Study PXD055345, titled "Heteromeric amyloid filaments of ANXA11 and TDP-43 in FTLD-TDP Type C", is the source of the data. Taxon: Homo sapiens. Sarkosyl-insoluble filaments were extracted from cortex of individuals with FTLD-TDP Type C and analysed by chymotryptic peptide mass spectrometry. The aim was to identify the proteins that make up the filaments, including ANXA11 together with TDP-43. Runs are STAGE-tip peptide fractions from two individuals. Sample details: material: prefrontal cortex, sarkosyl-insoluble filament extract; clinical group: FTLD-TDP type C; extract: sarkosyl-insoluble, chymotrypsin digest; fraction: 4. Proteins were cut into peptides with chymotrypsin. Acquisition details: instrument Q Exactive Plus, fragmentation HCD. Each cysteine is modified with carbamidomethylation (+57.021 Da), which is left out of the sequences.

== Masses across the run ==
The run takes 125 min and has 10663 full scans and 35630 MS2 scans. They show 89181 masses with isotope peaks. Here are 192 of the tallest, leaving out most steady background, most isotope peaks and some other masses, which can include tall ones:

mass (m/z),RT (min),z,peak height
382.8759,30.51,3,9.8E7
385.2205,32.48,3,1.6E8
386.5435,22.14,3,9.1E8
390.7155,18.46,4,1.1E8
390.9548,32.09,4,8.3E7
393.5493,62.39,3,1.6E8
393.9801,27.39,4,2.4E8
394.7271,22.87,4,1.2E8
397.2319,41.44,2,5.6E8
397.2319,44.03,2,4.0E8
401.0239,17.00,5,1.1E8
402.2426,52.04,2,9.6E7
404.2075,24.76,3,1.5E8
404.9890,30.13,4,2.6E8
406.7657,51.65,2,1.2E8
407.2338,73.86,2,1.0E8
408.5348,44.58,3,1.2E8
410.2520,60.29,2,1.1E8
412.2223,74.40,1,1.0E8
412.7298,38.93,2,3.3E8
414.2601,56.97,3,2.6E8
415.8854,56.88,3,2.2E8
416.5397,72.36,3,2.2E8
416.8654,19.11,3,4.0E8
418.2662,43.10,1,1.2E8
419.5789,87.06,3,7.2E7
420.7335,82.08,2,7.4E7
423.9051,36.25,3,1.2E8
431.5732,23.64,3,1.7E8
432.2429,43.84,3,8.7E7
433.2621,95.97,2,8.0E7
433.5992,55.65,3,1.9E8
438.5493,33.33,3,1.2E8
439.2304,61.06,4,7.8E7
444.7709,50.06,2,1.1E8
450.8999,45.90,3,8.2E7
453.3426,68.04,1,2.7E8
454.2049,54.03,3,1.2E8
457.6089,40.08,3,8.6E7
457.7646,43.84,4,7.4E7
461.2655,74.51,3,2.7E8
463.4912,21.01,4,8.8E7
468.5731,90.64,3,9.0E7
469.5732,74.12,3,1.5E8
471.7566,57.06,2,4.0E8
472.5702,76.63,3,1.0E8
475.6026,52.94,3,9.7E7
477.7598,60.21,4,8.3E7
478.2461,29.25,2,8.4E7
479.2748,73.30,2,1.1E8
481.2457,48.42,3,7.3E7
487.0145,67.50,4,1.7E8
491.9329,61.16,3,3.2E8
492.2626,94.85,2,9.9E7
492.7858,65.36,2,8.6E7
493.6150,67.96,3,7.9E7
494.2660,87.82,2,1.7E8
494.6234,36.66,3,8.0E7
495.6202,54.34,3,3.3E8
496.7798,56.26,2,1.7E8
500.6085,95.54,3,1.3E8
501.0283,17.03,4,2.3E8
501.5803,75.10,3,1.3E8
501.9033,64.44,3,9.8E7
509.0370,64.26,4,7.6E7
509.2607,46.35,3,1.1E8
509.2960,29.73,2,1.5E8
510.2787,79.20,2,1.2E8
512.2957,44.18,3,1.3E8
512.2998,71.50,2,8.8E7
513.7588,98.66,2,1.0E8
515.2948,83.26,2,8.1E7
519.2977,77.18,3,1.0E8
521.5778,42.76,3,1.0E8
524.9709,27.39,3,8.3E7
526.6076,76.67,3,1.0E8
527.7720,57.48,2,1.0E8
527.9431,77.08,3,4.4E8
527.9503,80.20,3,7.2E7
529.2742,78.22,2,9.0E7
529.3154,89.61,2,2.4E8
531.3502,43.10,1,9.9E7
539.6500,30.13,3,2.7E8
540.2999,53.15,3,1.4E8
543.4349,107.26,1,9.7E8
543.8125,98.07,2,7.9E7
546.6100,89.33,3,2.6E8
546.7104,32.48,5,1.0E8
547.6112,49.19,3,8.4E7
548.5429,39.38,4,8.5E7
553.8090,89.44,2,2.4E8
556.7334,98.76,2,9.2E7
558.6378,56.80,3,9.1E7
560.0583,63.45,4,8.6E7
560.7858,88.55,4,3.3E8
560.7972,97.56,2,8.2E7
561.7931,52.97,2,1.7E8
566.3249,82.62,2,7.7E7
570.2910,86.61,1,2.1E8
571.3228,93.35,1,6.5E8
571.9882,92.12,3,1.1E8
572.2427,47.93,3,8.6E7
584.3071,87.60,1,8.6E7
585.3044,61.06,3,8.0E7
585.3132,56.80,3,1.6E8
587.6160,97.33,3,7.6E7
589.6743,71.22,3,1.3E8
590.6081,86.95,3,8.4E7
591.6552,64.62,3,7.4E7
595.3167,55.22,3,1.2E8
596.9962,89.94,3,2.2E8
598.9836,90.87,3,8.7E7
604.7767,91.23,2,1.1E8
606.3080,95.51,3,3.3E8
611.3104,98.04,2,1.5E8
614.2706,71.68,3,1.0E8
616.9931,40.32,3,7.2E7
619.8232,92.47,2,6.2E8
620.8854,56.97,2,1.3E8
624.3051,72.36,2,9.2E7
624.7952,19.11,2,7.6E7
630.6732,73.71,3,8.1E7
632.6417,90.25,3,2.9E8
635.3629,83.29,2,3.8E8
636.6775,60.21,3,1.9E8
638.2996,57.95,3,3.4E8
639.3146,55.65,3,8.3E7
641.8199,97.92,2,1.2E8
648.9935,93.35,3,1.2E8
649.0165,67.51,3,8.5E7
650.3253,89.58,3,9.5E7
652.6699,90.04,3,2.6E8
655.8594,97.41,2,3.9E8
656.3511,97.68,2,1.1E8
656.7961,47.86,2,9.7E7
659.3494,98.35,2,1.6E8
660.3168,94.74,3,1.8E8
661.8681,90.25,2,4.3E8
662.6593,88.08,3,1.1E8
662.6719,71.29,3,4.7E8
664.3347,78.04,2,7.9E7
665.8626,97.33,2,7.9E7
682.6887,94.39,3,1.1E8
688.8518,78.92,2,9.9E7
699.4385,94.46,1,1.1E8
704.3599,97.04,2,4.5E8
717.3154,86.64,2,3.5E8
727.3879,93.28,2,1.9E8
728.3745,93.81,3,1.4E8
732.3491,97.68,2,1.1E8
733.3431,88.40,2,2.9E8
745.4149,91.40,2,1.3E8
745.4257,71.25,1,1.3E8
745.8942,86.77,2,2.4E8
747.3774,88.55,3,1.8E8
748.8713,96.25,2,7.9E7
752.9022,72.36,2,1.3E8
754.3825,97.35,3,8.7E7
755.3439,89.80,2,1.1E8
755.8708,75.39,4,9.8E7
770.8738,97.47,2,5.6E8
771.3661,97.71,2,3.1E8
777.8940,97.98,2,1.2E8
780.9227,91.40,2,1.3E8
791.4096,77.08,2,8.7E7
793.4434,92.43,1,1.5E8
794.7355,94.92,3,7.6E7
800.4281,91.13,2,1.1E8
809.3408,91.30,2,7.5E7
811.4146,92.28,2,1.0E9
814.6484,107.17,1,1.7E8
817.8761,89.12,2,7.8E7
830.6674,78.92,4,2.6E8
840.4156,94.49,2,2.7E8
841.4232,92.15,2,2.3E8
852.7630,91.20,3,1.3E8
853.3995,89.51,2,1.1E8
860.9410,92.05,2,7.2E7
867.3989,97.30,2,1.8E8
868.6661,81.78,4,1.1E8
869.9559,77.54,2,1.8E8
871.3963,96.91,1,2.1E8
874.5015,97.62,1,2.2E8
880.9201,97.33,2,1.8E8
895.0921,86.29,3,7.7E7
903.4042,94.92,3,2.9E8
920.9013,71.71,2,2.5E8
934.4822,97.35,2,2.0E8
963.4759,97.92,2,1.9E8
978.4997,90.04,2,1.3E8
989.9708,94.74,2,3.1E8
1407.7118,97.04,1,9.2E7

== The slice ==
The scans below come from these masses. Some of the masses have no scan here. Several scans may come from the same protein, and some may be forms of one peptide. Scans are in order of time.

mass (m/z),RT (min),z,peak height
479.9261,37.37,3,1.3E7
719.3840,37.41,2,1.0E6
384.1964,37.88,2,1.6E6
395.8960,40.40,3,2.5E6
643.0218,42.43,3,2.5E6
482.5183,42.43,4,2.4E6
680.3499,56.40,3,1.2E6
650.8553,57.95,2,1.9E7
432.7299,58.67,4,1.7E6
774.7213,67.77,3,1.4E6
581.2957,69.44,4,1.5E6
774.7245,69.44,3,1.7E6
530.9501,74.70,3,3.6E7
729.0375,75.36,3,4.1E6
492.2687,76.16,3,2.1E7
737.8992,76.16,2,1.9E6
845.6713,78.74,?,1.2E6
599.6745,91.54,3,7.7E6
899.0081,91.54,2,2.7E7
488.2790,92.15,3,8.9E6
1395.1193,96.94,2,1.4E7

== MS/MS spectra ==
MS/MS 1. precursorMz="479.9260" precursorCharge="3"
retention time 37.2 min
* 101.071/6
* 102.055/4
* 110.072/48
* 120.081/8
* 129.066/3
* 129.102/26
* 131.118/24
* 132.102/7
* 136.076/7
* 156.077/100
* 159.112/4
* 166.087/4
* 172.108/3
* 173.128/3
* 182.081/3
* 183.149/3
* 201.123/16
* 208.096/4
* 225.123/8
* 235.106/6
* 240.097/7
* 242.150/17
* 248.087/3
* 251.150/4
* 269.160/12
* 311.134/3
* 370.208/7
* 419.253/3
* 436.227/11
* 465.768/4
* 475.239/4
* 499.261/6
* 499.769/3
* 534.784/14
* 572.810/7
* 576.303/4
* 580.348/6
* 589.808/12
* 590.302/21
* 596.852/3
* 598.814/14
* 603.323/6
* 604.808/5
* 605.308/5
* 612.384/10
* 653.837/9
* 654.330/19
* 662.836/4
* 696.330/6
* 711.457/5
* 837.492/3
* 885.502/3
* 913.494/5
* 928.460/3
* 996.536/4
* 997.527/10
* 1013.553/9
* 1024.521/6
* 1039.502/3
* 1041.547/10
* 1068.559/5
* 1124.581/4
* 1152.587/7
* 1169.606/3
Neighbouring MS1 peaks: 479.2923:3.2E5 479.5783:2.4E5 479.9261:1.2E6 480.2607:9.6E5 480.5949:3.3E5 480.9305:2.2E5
Interpreted peaks: y1 (156.077); y2 (269.160); y5 (580.348); y7 (837.492); y7(2+) (419.253); y8 (997.527); y8(2+) (499.261); y10(2+) (598.814); y11(2+) (662.836); b2 (242.150); b3 (370.208); b9 (1068.559); b9(2+) (534.784); b10 (1169.606); y2-18 (251.150); y10-18(2+) (589.808); y10-17(2+) (590.302); y11-18(2+) (653.837); y11-17(2+) (654.330); b2-17 (225.123); b10-17 (1152.587); b10-18(2+) (576.303); Imm-Q (101.071); Imm-H (110.072)
Proposed sequence: IQQACTRPITLH
Reliability: 99%
From: Choline dehydrogenase, mitochondrial (CHDH, Q8NE62)

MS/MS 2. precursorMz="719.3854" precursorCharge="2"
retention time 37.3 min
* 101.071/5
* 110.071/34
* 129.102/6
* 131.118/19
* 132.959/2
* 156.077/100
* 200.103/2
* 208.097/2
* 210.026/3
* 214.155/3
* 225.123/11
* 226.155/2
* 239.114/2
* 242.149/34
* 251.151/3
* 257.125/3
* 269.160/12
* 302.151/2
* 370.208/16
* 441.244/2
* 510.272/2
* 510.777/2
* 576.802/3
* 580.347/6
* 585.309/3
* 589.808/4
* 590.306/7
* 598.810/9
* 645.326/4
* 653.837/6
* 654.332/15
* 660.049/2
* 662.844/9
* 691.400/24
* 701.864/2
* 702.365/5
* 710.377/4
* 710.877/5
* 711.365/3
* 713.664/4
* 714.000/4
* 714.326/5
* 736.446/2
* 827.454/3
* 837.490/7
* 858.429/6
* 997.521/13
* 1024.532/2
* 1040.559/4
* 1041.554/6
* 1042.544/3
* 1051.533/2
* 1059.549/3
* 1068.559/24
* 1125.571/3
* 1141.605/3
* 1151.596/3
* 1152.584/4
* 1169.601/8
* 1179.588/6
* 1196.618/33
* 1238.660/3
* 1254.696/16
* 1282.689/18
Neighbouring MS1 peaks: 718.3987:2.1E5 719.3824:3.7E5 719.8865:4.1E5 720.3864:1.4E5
The same neutral mass as scan 1, at another charge and at about the same time. The peaks in common include scan 1's b10, y1, y2, y5, y7, y8, y10(2+) and y11(2+).
Interpreted peaks: y1 (156.077); y2 (269.160); y5 (580.347); y6 (736.446); y7 (837.490); y8 (997.521); y10 (1196.618); y10(2+) (598.810); y11(2+) (662.844); b2 (242.149); b3 (370.208); b4 (441.244); b7 (858.429); b9 (1068.559); b10 (1169.601); b10(2+) (585.309); b11 (1282.689); y2-18 (251.151); y10-17 (1179.588); y10-18(2+) (589.808); y10-17(2+) (590.306); y11-18(2+) (653.837); y11-17(2+) (654.332); b2-17 (225.123); b9-17 (1051.533); b10-18 (1151.596); b10-17 (1152.584); a2 (214.155); a9 (1040.559); a10 (1141.605); a11 (1254.696); parent-18(2+) (710.377); parent-17(2+) (710.877); internal QA (200.103); internal QQ (257.125); Imm-Q (101.071); Imm-H (110.071)
Proposed sequence: IQQACTRPITLH
Reliability: 99%
From: Choline dehydrogenase, mitochondrial (CHDH, Q8NE62)

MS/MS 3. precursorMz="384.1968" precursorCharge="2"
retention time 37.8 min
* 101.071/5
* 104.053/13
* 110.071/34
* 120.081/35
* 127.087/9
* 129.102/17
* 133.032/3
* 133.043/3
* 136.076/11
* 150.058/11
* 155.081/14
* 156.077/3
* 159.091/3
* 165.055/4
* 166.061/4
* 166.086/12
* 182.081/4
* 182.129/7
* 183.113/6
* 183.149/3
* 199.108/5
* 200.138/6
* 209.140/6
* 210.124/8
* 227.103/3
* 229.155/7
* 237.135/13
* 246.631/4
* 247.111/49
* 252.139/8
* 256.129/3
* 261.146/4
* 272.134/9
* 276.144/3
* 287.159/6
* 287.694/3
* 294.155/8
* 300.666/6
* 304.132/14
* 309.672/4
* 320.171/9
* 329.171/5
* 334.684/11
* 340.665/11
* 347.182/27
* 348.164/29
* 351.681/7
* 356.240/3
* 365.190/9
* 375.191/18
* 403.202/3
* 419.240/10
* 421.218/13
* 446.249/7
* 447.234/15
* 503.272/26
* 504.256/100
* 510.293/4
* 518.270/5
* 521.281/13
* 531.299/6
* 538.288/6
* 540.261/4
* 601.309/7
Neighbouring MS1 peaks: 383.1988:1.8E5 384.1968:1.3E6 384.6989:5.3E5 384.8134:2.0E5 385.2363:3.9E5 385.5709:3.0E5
Interpreted peaks: y1 (150.058); y2 (247.111); y3 (304.132); y4 (403.202); y5 (540.261); y6(2+) (320.171); b3 (365.190); b5 (521.281); b5(2+) (261.146); b6(2+) (309.672); b2-18 (210.124); b3-18 (347.182); b3-17 (348.164); b4-18 (446.249); b4-17 (447.234); b5-18 (503.272); b5-17 (504.256); b5-18(2+) (252.139); b6-17 (601.309); b6-18(2+) (300.666); a1 (101.071); a2 (200.138); parent-18(2+) (375.191); internal GP-28 (127.087); internal GP (155.081); internal VH-28 (209.140); internal VH (237.135); internal HVG (294.155); Imm-M (104.053); Imm-H (110.071)
Proposed sequence: QVHVGPM
Reliability: 99%
From: Choline dehydrogenase, mitochondrial (CHDH, Q8NE62)

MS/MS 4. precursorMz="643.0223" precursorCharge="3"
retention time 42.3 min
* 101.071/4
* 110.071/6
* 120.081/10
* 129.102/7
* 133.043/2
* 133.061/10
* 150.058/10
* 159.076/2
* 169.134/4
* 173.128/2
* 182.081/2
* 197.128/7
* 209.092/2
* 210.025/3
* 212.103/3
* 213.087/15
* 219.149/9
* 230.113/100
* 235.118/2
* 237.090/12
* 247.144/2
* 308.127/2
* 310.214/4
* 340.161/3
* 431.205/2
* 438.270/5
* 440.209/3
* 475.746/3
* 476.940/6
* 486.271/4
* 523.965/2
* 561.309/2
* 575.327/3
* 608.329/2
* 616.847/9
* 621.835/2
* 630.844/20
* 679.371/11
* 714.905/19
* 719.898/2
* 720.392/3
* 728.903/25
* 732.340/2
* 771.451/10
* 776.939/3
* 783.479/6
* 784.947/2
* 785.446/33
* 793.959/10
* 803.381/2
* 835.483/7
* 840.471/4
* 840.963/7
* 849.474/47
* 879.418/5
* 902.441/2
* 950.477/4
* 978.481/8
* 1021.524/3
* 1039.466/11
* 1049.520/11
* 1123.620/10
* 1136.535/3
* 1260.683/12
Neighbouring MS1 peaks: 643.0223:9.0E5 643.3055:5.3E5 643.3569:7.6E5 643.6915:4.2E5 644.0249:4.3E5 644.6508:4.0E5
Interpreted peaks: y1 (133.061); y2 (230.113); b7 (783.479); b10 (1123.620); b11 (1260.683); b11(2+) (630.844); b12(2+) (679.371); b13(2+) (728.903); b14(2+) (785.446); b15(2+) (849.474); y2-18 (212.103); y2-17 (213.087); y3-18 (340.161); y8-17 (902.441); b3-18(2+) (169.134); b11-18(2+) (621.835); b13-18(2+) (719.898); b13-17(2+) (720.392); b14-17(2+) (776.939); b15-18(2+) (840.471); b15-17(2+) (840.963); internal SA (159.076); internal PV (197.128); internal HP (235.118); internal PVI (310.214); internal PVIQ (438.270); Imm-Q (101.071); Imm-H (110.071)
Proposed sequence: LKLRSANPQDHPVIQPN
Reliability: 99%
From: Choline dehydrogenase, mitochondrial (CHDH, Q8NE62)

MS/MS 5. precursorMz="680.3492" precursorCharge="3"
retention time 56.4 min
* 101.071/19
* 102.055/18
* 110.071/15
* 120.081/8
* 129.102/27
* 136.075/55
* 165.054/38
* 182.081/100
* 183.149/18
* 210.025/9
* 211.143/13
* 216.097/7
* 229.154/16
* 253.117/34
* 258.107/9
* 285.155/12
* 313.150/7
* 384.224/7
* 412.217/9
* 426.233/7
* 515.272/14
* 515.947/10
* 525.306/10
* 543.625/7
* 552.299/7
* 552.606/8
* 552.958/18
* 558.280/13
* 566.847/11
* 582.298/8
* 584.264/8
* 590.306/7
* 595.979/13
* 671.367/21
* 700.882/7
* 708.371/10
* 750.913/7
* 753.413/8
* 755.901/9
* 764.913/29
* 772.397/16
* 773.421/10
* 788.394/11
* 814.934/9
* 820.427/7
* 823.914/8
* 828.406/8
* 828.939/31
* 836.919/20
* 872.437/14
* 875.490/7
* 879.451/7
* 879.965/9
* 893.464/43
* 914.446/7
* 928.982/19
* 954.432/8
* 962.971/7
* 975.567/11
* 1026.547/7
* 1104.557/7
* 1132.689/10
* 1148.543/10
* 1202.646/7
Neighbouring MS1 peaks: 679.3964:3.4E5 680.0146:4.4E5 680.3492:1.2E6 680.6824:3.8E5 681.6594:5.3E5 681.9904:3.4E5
Interpreted peaks: y1 (182.081); y2 (253.117); y16(2+) (914.446); y17(2+) (962.971); b2 (211.143); b4 (426.233); b5 (525.306); b7 (753.413); b10(2+) (552.299); b13(2+) (700.882); b14(2+) (764.913); b15(2+) (828.939); b16(2+) (893.464); b17(2+) (928.982); b14-18(2+) (755.901); b15-17(2+) (820.427); a2 (183.149); internal SQ (216.097); internal QE (258.107); internal PSQ (313.150); internal PSQV (412.217); internal PTQQE (584.264); Imm-Q (101.071); Imm-E (102.055); Imm-H (110.071); Imm-Y (136.075)
Proposed sequence: LPSQVIDHGRVPTQQEAY selected as M+1
Reliability: 99%
From: Choline dehydrogenase, mitochondrial (CHDH, Q8NE62)

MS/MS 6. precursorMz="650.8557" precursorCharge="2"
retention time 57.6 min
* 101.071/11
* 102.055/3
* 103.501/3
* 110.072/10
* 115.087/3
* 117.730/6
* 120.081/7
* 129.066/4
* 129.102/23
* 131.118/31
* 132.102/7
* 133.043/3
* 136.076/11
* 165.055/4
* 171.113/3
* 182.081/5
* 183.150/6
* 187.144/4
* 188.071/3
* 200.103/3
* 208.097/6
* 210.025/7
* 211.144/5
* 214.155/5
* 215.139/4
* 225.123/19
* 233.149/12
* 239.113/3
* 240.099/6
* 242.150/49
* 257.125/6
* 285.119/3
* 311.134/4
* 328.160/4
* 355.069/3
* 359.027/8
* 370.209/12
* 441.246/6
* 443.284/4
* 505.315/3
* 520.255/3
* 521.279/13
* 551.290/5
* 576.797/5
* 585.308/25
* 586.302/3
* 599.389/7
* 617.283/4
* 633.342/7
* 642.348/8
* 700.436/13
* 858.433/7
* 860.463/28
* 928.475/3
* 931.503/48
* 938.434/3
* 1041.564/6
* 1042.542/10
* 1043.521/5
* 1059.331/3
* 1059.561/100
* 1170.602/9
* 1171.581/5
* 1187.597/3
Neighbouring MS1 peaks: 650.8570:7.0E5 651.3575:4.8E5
Against scan 1, this peptide measures about 137.06 Da lighter. Shared peaks include that scan's b2 and b3. Moved by the same mass: scan 1's y2 to 132.102 (y1 here), y5 to 443.284 (y4 here), y7 to 700.436 (y6 here), y8 to 860.463 (y7 here).
Interpreted peaks: y1 (132.102); y2 (233.149); y4 (443.284); y5 (599.389); y6 (700.436); y7 (860.463); y8 (931.503); y9 (1059.561); b2 (242.150); b3 (370.209); b4 (441.246); b7 (858.433); b10(2+) (585.308); y2-18 (215.139); y9-18 (1041.564); y9-17 (1042.542); y9-18(2+) (521.279); y10-17 (1170.602); b2-17 (225.123); b10-17(2+) (576.797); a2 (214.155); parent-17(2+) (642.348); internal PI-28 (183.150); internal QA (200.103); internal PI (211.144); internal QQ (257.125); internal QQA (328.160); Imm-Q (101.071); Imm-C(cam) (133.043)
Proposed sequence: IQQACTRPITL
Reliability: 99%
From: Choline dehydrogenase, mitochondrial (CHDH, Q8NE62)

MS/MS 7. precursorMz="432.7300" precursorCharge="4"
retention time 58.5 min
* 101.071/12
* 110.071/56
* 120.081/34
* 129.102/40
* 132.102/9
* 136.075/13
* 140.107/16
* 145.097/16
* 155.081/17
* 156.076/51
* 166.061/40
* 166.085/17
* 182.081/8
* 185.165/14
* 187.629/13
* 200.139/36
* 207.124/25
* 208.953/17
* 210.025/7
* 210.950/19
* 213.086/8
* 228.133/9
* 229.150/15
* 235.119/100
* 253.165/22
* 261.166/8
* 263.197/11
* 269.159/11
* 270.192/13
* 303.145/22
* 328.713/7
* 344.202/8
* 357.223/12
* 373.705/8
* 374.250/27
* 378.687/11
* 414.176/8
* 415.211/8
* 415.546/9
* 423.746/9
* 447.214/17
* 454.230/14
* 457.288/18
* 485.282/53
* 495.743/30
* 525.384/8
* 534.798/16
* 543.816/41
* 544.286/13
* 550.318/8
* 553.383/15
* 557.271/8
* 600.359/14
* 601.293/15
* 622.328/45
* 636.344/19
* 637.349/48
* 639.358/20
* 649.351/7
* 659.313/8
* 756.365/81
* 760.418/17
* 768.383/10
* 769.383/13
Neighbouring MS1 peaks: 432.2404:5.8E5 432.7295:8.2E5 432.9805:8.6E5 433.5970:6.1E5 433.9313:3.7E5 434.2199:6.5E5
Interpreted peaks: y1 (156.076); y2 (303.145); y4 (544.286); y5 (659.313); y6 (756.365); y6(2+) (378.687); y7(2+) (447.214); y8(2+) (495.743); y11(3+) (415.211); b2 (270.192); b3 (357.223); b4 (485.282); b6 (639.358); b12(2+) (649.351); y3-17 (414.176); b2-17 (253.165); b6-17 (622.328); a4 (457.288); internal PDIQ (454.230); internal PDIQF (601.293); Imm-Q (101.071); Imm-H (110.071); Imm-F (120.081); y11(3+) iso1 (415.546)
Proposed sequence: IRSQPGVPHPDIQFH
Reliability: 99%
From: Choline dehydrogenase, mitochondrial (CHDH, Q8NE62)

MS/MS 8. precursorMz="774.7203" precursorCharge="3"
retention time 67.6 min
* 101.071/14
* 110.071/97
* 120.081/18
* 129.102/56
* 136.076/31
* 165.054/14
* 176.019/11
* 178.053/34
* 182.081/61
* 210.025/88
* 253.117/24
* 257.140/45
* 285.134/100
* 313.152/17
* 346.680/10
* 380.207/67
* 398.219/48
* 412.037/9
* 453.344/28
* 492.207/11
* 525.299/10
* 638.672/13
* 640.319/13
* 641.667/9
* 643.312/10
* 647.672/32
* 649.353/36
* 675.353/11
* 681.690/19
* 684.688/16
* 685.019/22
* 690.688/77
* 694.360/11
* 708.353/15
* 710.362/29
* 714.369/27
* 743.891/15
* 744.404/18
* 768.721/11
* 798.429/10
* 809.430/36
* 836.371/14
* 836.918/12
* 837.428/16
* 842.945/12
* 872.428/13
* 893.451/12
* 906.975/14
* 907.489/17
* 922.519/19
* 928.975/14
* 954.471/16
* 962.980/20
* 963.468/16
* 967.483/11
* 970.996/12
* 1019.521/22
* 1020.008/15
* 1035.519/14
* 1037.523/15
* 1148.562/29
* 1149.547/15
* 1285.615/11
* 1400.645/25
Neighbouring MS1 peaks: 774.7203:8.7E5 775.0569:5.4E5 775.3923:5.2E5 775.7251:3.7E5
Interpreted peaks: y1 (182.081); y2 (253.117); y7 (836.371); y10 (1148.562); y11 (1285.615); y11(2+) (643.312); y12 (1400.645); y17(2+) (962.980); y18(2+) (1019.521); b2 (285.134); b3 (398.219); b6 (710.362); b7 (809.430); b8 (922.519); b9 (1037.523); b12(2+) (694.360); b13(2+) (743.891); b15(2+) (842.945); b16(2+) (906.975); b17(2+) (970.996); b18(2+) (1035.519); y4-18 (492.207); y17-17(2+) (954.471); b3-18 (380.207); b6-18(2+) (346.680); a2 (257.140); parent-18(3+) (768.721); internal PSQVI (525.299); Imm-Q (101.071); Imm-H (110.071); Imm-F (120.081); Imm-Y (136.076)
Proposed sequence: HFLPSQVIDHGRVPTQQEAY
Reliability: 90%
From: Choline dehydrogenase, mitochondrial (CHDH, Q8NE62)

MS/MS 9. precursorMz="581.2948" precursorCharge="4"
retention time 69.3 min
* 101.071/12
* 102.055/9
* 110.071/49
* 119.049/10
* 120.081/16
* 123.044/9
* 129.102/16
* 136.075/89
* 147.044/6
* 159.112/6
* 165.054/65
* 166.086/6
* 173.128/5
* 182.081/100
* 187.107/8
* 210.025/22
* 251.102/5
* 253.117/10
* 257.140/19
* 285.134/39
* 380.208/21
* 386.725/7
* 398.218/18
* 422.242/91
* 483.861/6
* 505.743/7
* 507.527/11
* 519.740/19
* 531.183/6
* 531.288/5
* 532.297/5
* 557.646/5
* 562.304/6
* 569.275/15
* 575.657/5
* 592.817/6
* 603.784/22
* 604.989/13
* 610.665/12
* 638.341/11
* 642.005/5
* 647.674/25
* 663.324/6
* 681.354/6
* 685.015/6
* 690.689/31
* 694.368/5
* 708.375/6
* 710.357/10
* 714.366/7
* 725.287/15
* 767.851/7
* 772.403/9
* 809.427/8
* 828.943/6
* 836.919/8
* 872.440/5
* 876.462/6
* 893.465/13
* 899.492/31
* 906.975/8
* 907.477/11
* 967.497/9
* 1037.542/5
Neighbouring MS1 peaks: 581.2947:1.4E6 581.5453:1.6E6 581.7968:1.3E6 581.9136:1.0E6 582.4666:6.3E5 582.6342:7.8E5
The same neutral mass as scan 8, at another charge, but 2 min later. Shared peaks include scan 8's b3, b6, b7, b9, b12(2+), b16(2+), y1 and y2.
Interpreted peaks: y1 (182.081); y2 (253.117); b2 (285.134); b3 (398.218); b6 (710.357); b7 (809.427); b9 (1037.542); b12(2+) (694.368); b15(3+) (562.304); b16(2+) (906.975); b16(3+) (604.989); b17(3+) (647.674); b18(3+) (690.689); b19(3+) (714.366); b3-18 (380.208); a2 (257.140); Imm-Q (101.071); Imm-E (102.055); Imm-H (110.071); Imm-F (120.081); Imm-Y (136.075); b16(2+) iso1 (907.477)
Proposed sequence: HFLPSQVIDHGRVPTQQEAY
Reliability: 99%
From: Choline dehydrogenase, mitochondrial (CHDH, Q8NE62)

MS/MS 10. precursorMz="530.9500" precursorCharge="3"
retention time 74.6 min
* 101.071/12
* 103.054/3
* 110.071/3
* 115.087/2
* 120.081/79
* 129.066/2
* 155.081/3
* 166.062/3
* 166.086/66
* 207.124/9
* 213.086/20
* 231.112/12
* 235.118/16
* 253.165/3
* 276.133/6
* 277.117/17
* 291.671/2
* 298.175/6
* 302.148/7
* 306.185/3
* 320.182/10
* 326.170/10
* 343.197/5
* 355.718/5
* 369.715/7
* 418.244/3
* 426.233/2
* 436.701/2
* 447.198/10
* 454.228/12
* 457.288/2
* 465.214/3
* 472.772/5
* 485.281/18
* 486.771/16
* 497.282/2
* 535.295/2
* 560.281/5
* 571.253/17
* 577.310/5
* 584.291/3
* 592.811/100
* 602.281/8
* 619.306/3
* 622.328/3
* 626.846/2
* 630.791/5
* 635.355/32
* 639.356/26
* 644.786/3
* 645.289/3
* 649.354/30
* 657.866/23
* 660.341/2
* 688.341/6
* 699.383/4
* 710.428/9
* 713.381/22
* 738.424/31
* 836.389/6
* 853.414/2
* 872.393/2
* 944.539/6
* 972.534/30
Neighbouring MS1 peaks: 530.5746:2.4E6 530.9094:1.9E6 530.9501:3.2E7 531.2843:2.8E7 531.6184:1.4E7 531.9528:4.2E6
Compared with scan 7, this peptide measures about 137.06 Da lighter. The peaks in common include that scan's b4, b6 and b12(2+). Moved by the same mass: that scan's y2 to 166.086 (y1 here), y6 to 619.306 (y5 here).
Interpreted peaks: y1 (166.086); y5 (619.306); y7 (853.414); b4 (485.281); b5(2+) (291.671); b6 (639.356); b6(2+) (320.182); b7 (738.424); b7(2+) (369.715); b8(2+) (418.244); b9 (972.534); b9(2+) (486.771); b10(2+) (535.295); b11(2+) (592.811); b12(2+) (649.354); b13(2+) (713.381); y2-18 (276.133); y2-17 (277.117); y5-17 (602.281); y7-17 (836.389); b2-17 (253.165); b6-17 (622.328); a4 (457.288); a7 (710.428); a9 (944.539); internal PG (155.081); internal PH-28 (207.124); internal PD (213.086); internal PH (235.118); internal PDI (326.170); internal PHPD (447.198); internal PDIQ (454.228); internal PHPDI (560.281); internal PHPDIQ (688.341); Imm-Q (101.071); Imm-H (110.071); Imm-F (120.081)
Proposed sequence: IRSQPGVPHPDIQF
Reliability: 99%
From: Choline dehydrogenase, mitochondrial (CHDH, Q8NE62)

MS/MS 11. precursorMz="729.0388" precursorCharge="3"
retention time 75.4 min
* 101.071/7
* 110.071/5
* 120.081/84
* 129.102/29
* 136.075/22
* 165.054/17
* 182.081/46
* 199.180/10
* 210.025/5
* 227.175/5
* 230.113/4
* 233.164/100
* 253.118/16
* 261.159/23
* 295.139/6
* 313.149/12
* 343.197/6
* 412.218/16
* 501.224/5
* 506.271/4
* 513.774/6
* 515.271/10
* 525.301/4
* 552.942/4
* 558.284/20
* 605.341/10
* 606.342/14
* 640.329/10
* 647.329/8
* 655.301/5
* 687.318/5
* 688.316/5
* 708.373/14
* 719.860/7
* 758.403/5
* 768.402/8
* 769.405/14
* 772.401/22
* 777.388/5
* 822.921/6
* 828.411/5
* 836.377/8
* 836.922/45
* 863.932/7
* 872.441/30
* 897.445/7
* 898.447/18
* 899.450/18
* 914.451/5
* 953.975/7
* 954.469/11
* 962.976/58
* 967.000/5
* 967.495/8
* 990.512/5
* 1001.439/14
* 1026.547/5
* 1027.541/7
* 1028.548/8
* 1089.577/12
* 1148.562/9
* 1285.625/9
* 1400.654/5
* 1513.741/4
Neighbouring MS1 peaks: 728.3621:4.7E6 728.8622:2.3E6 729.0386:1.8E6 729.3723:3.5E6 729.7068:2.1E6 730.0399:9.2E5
Against scan 8, this peptide measures about 137.04 Da lighter. Recurring here: scan 8's y1, y2, y7, y10, y11, y12 and y17(2+). Shifted by that mass, divided by the ion's charge: that scan's b18(2+) to 967.000 (b17(2+) here).
Interpreted peaks: y1 (182.081); y2 (253.118); y7 (836.377); y10 (1148.562); y11 (1285.625); y12 (1400.654); y13 (1513.741); y16(2+) (914.451); y17(2+) (962.976); b2 (261.159); b17(2+) (967.000); y17-18(2+) (953.975); y17-17(2+) (954.469); a2 (233.164); internal TQ (230.113); internal PSQ-18 (295.139); internal PSQ (313.149); internal PSQV (412.218); internal PSQVI (525.301); internal PSQVID (640.329); internal PTQQEA (655.301); Imm-Q (101.071); Imm-H (110.071); Imm-F (120.081); Imm-Y (136.075); b17(2+) iso1 (967.495)
Proposed sequence: FLPSQVIDHGRVPTQQEAY
Reliability: 99%
From: Choline dehydrogenase, mitochondrial (CHDH, Q8NE62)

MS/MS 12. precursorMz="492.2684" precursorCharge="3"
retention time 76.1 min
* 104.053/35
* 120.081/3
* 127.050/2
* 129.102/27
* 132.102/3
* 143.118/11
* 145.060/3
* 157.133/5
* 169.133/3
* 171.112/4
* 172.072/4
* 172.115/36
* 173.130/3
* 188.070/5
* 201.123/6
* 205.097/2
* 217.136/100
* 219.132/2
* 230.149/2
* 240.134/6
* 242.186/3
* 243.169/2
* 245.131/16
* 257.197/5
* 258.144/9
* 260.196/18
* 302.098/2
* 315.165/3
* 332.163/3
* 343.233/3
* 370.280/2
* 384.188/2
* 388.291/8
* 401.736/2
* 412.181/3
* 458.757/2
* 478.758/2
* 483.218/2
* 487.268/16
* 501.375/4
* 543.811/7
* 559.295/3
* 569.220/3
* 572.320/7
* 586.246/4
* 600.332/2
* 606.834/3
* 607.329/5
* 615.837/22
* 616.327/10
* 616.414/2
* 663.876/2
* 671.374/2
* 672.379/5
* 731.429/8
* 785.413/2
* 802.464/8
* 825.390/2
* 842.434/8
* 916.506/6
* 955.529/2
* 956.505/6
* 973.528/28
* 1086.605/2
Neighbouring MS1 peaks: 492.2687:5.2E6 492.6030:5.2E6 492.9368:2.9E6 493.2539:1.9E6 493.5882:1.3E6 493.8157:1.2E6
Interpreted peaks: y1 (132.102); y2 (260.196); y3 (388.291); y4 (501.375); y6 (731.429); y7 (802.464); y7(2+) (401.736); y8 (916.506); y8(2+) (458.757); y9 (973.528); y9(2+) (487.268); y10 (1086.605); y10(2+) (543.811); y11(2+) (572.320); y12(2+) (615.837); y13(2+) (672.379); b2 (245.131); b3 (332.163); b6 (559.295); y2-18 (242.186); y2-17 (243.169); y3-18 (370.280); y9-17 (956.505); y9-17(2+) (478.758); y12-18(2+) (606.834); y12-17(2+) (607.329); a2 (217.136); internal SG-18 (127.050); internal GI-28 (143.118); internal SG (145.060); internal GI (171.112); internal GN (172.072); internal LS (201.123); internal LSG-18 (240.134); internal KK (257.197); internal LSG (258.144); internal ADD (302.098); internal SGIG (315.165); Imm-M (104.053)
Proposed sequence: MLSGIGNADDLKKL
Reliability: 99%
From: Choline dehydrogenase, mitochondrial (CHDH, Q8NE62)

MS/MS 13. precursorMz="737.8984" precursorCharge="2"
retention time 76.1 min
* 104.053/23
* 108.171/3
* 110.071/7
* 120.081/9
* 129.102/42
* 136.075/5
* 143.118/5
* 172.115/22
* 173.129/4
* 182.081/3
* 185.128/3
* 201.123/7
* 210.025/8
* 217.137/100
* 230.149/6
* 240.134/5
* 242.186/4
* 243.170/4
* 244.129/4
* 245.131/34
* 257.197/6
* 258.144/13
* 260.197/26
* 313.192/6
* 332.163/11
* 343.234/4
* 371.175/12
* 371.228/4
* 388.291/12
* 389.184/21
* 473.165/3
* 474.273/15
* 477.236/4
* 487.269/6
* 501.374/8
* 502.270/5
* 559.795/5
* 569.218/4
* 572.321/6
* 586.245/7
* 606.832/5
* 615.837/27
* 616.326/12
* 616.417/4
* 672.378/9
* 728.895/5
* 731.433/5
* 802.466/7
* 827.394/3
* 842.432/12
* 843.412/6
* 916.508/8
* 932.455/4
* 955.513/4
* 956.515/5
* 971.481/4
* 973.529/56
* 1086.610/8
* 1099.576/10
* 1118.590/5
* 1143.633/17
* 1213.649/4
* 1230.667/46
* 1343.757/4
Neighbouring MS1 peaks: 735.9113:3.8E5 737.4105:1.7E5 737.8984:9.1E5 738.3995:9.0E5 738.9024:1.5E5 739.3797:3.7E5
Same neutral mass as scan 12, in a different charge state and at about the same time. Recurring here: scan 12's y7, y8, y9, y9(2+), y10, y11(2+), y12(2+) and y13(2+).
Interpreted peaks: y2 (260.197); y3 (388.291); y4 (501.374); y6 (731.433); y7 (802.466); y8 (916.508); y9 (973.529); y9(2+) (487.269); y10 (1086.610); y11 (1143.633); y11(2+) (572.321); y12 (1230.667); y12(2+) (615.837); y13 (1343.757); y13(2+) (672.378); b2 (245.131); b3 (332.163); b4 (389.184); b5 (502.270); y2-18 (242.186); y2-17 (243.170); y9-18 (955.513); y12-17 (1213.649); y12-18(2+) (606.832); b4-18 (371.175); a2 (217.137); a5 (474.273); parent-18(2+) (728.895); internal LS-28 (173.129); internal LS (201.123); internal LSG-18 (240.134); internal KK (257.197); internal LSG (258.144); internal LSGI (371.228); Imm-M (104.053); y9-18 iso1 (956.515)
Proposed sequence: MLSGIGNADDLKKL
Reliability: 99%
From: Choline dehydrogenase, mitochondrial (CHDH, Q8NE62)

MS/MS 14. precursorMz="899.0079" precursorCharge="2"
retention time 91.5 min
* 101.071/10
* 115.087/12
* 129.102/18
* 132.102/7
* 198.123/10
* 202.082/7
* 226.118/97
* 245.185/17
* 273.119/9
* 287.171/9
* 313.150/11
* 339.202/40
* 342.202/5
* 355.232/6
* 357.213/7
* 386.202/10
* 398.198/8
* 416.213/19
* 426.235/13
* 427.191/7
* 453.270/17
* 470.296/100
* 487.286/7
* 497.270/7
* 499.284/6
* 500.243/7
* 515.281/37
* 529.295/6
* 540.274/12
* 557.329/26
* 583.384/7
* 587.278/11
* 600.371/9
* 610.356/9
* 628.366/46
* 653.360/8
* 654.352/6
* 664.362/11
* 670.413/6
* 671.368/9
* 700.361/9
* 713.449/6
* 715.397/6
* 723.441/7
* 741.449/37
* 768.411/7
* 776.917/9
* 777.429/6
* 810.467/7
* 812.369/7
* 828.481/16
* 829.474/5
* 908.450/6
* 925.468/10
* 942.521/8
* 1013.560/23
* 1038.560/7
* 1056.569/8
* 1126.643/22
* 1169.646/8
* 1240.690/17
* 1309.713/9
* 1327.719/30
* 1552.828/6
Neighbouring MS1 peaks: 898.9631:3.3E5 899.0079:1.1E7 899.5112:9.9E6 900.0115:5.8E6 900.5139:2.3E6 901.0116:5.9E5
Interpreted peaks: y1 (132.102); y2 (245.185); y4 (470.296); y5 (557.329); y6 (671.368); y11 (1056.569); y12 (1169.646); b3 (287.171); b4 (416.213); b5 (515.281); b6 (628.366); b7 (741.449); b8 (828.481); b10 (942.521); b11 (1013.560); b12 (1126.643); b13 (1240.690); b14 (1327.719); b14(2+) (664.362); b16 (1552.828); b16(2+) (776.917); y3-18 (355.232); y4-17 (453.270); y6-18 (653.360); y11-18 (1038.560); b5-18 (497.270); b6-18 (610.356); b7-18 (723.441); b8-18 (810.467); b14-18 (1309.713); b16-17(2+) (768.411); a5 (487.286); a6 (600.371); a7 (713.449); internal PQ-28 (198.123); internal NS (202.082); internal PQ (226.118); internal SGGA (273.119); internal SPQ (313.150); internal PQL (339.202); internal EVI (342.202); internal KEV (357.213); internal AINS (386.202); internal SPQL (426.235); internal NSPQ (427.191); Imm-Q (101.071)
Proposed sequence: ASKEVILSGGAINSPQLL
Reliability: 99%
From: Choline dehydrogenase, mitochondrial (CHDH, Q8NE62)

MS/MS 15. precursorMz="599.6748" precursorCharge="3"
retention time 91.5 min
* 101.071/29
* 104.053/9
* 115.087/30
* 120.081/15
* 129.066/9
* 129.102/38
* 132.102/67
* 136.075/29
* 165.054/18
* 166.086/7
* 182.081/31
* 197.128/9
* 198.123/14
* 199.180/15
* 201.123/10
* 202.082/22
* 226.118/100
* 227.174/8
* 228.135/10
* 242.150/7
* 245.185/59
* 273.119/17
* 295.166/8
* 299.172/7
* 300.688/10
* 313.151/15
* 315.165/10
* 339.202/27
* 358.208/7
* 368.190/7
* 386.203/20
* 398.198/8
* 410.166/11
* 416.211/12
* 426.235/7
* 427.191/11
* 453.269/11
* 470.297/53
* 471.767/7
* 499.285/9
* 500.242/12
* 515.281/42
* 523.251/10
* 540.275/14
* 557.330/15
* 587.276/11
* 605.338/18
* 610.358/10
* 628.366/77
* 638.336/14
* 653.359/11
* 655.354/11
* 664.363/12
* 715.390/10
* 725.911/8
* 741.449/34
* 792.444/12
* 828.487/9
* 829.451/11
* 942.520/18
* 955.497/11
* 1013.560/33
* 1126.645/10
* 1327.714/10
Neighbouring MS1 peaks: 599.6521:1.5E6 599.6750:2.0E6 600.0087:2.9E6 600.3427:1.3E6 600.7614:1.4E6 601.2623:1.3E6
Same neutral mass as scan 14, in a different charge state and at about the same time. The peaks in common include that scan's b11, b12, b14, b14(2+), y1, y2, y4 and y5.
Interpreted peaks: y1 (132.102); y2 (245.185); y4 (470.297); y5 (557.330); b4 (416.211); b5 (515.281); b6 (628.366); b7 (741.449); b8 (828.487); b10 (942.520); b10(2+) (471.767); b11 (1013.560); b12 (1126.645); b14 (1327.714); b14(2+) (664.363); y2-18 (227.174); y4-17 (453.269); y6-18 (653.359); b4-18 (398.198); b6-18 (610.358); b14-18(2+) (655.354); internal GA (129.066); internal PQ-28 (198.123); internal LS (201.123); internal NS (202.082); internal PQ (226.118); internal IN (228.135); internal QL (242.150); internal SGGA (273.119); internal AIN (299.172); internal SPQ (313.151); internal INS (315.165); internal PQL (339.202); internal AINS (386.203); internal SPQL (426.235); internal NSPQ (427.191); Imm-Q (101.071)
Proposed sequence: ASKEVILSGGAINSPQLL
Reliability: 99%
From: Choline dehydrogenase, mitochondrial (CHDH, Q8NE62)

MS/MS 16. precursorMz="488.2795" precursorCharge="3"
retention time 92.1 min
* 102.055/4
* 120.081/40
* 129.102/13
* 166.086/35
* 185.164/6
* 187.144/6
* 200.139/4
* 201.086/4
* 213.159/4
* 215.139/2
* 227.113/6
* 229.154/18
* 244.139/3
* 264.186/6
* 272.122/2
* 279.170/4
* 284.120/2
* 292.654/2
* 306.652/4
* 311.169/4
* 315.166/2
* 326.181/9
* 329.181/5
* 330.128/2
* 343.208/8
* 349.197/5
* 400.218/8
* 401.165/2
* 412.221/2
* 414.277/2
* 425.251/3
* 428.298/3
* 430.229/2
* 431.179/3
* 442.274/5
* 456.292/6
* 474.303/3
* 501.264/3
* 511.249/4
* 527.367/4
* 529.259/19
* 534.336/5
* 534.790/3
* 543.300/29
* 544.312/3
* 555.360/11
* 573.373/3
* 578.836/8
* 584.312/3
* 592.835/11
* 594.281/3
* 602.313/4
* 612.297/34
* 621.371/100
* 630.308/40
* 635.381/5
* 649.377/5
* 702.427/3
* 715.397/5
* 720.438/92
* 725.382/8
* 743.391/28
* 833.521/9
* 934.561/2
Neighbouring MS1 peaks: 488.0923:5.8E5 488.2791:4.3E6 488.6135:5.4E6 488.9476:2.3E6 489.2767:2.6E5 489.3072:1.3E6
Interpreted peaks: y1 (166.086); y2 (279.170); y4 (534.336); y5 (621.371); y6 (720.438); y7 (833.521); y8 (934.561); b2 (200.139); b3 (329.181); b4 (400.218); b5 (529.259); b6 (630.308); b7 (743.391); b10(2+) (543.300); b11(2+) (592.835); b12(2+) (649.377); y6-18 (702.427); b3-18 (311.169); b5-18 (511.249); b6-18 (612.297); b6-18(2+) (306.652); b7-18 (725.382); b10-17(2+) (534.790); a5 (501.264); a6 (602.313); a7 (715.397); internal LV-28 (185.164); internal TL-28 (187.144); internal AE (201.086); internal LV (213.159); internal TL (215.139); internal SR (244.139); internal AEA (272.122); internal EAE (330.128); internal VSR (343.208); internal AEAE (401.165); internal EAET (431.179); internal VSRV (442.274); internal LVSR (456.292); Imm-E (102.055); Imm-F (120.081)
Proposed sequence: KAEAETLVSRVLF
Reliability: 99%
From: Choline dehydrogenase, mitochondrial (CHDH, Q8NE62)

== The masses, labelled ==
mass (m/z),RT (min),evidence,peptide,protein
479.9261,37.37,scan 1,IQQACTRPITLH,CHDH
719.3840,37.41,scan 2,IQQACTRPITLH,CHDH
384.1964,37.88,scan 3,QVHVGPM,CHDH
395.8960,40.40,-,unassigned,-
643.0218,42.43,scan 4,LKLRSANPQDHPVIQPN,CHDH
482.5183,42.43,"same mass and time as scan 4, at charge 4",LKLRSANPQDHPVIQPN,CHDH
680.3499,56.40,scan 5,LPSQVIDHGRVPTQQEAY selected as M+1,CHDH
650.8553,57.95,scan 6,IQQACTRPITL,CHDH
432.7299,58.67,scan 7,IRSQPGVPHPDIQFH,CHDH
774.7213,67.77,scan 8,HFLPSQVIDHGRVPTQQEAY,CHDH
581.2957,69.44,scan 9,HFLPSQVIDHGRVPTQQEAY,CHDH
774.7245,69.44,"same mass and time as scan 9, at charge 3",HFLPSQVIDHGRVPTQQEAY,CHDH
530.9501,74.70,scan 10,IRSQPGVPHPDIQF,CHDH
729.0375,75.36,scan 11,FLPSQVIDHGRVPTQQEAY,CHDH
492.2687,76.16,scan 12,MLSGIGNADDLKKL,CHDH
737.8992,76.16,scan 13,MLSGIGNADDLKKL,CHDH
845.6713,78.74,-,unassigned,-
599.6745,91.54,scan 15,ASKEVILSGGAINSPQLL,CHDH
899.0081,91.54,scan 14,ASKEVILSGGAINSPQLL,CHDH
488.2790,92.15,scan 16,KAEAETLVSRVLF,CHDH
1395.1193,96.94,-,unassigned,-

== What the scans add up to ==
- Scans 1, 2, 3, 4, 5, 6, 7, 8, 9, 10, 11, 12, 13, 14, 15 and 16: 12 peptides of Choline dehydrogenase, mitochondrial (CHDH, Q8NE62). These scans cover residues 255-267, 288-319, 342-353, 387-427 and 435-451 of its 594 residues.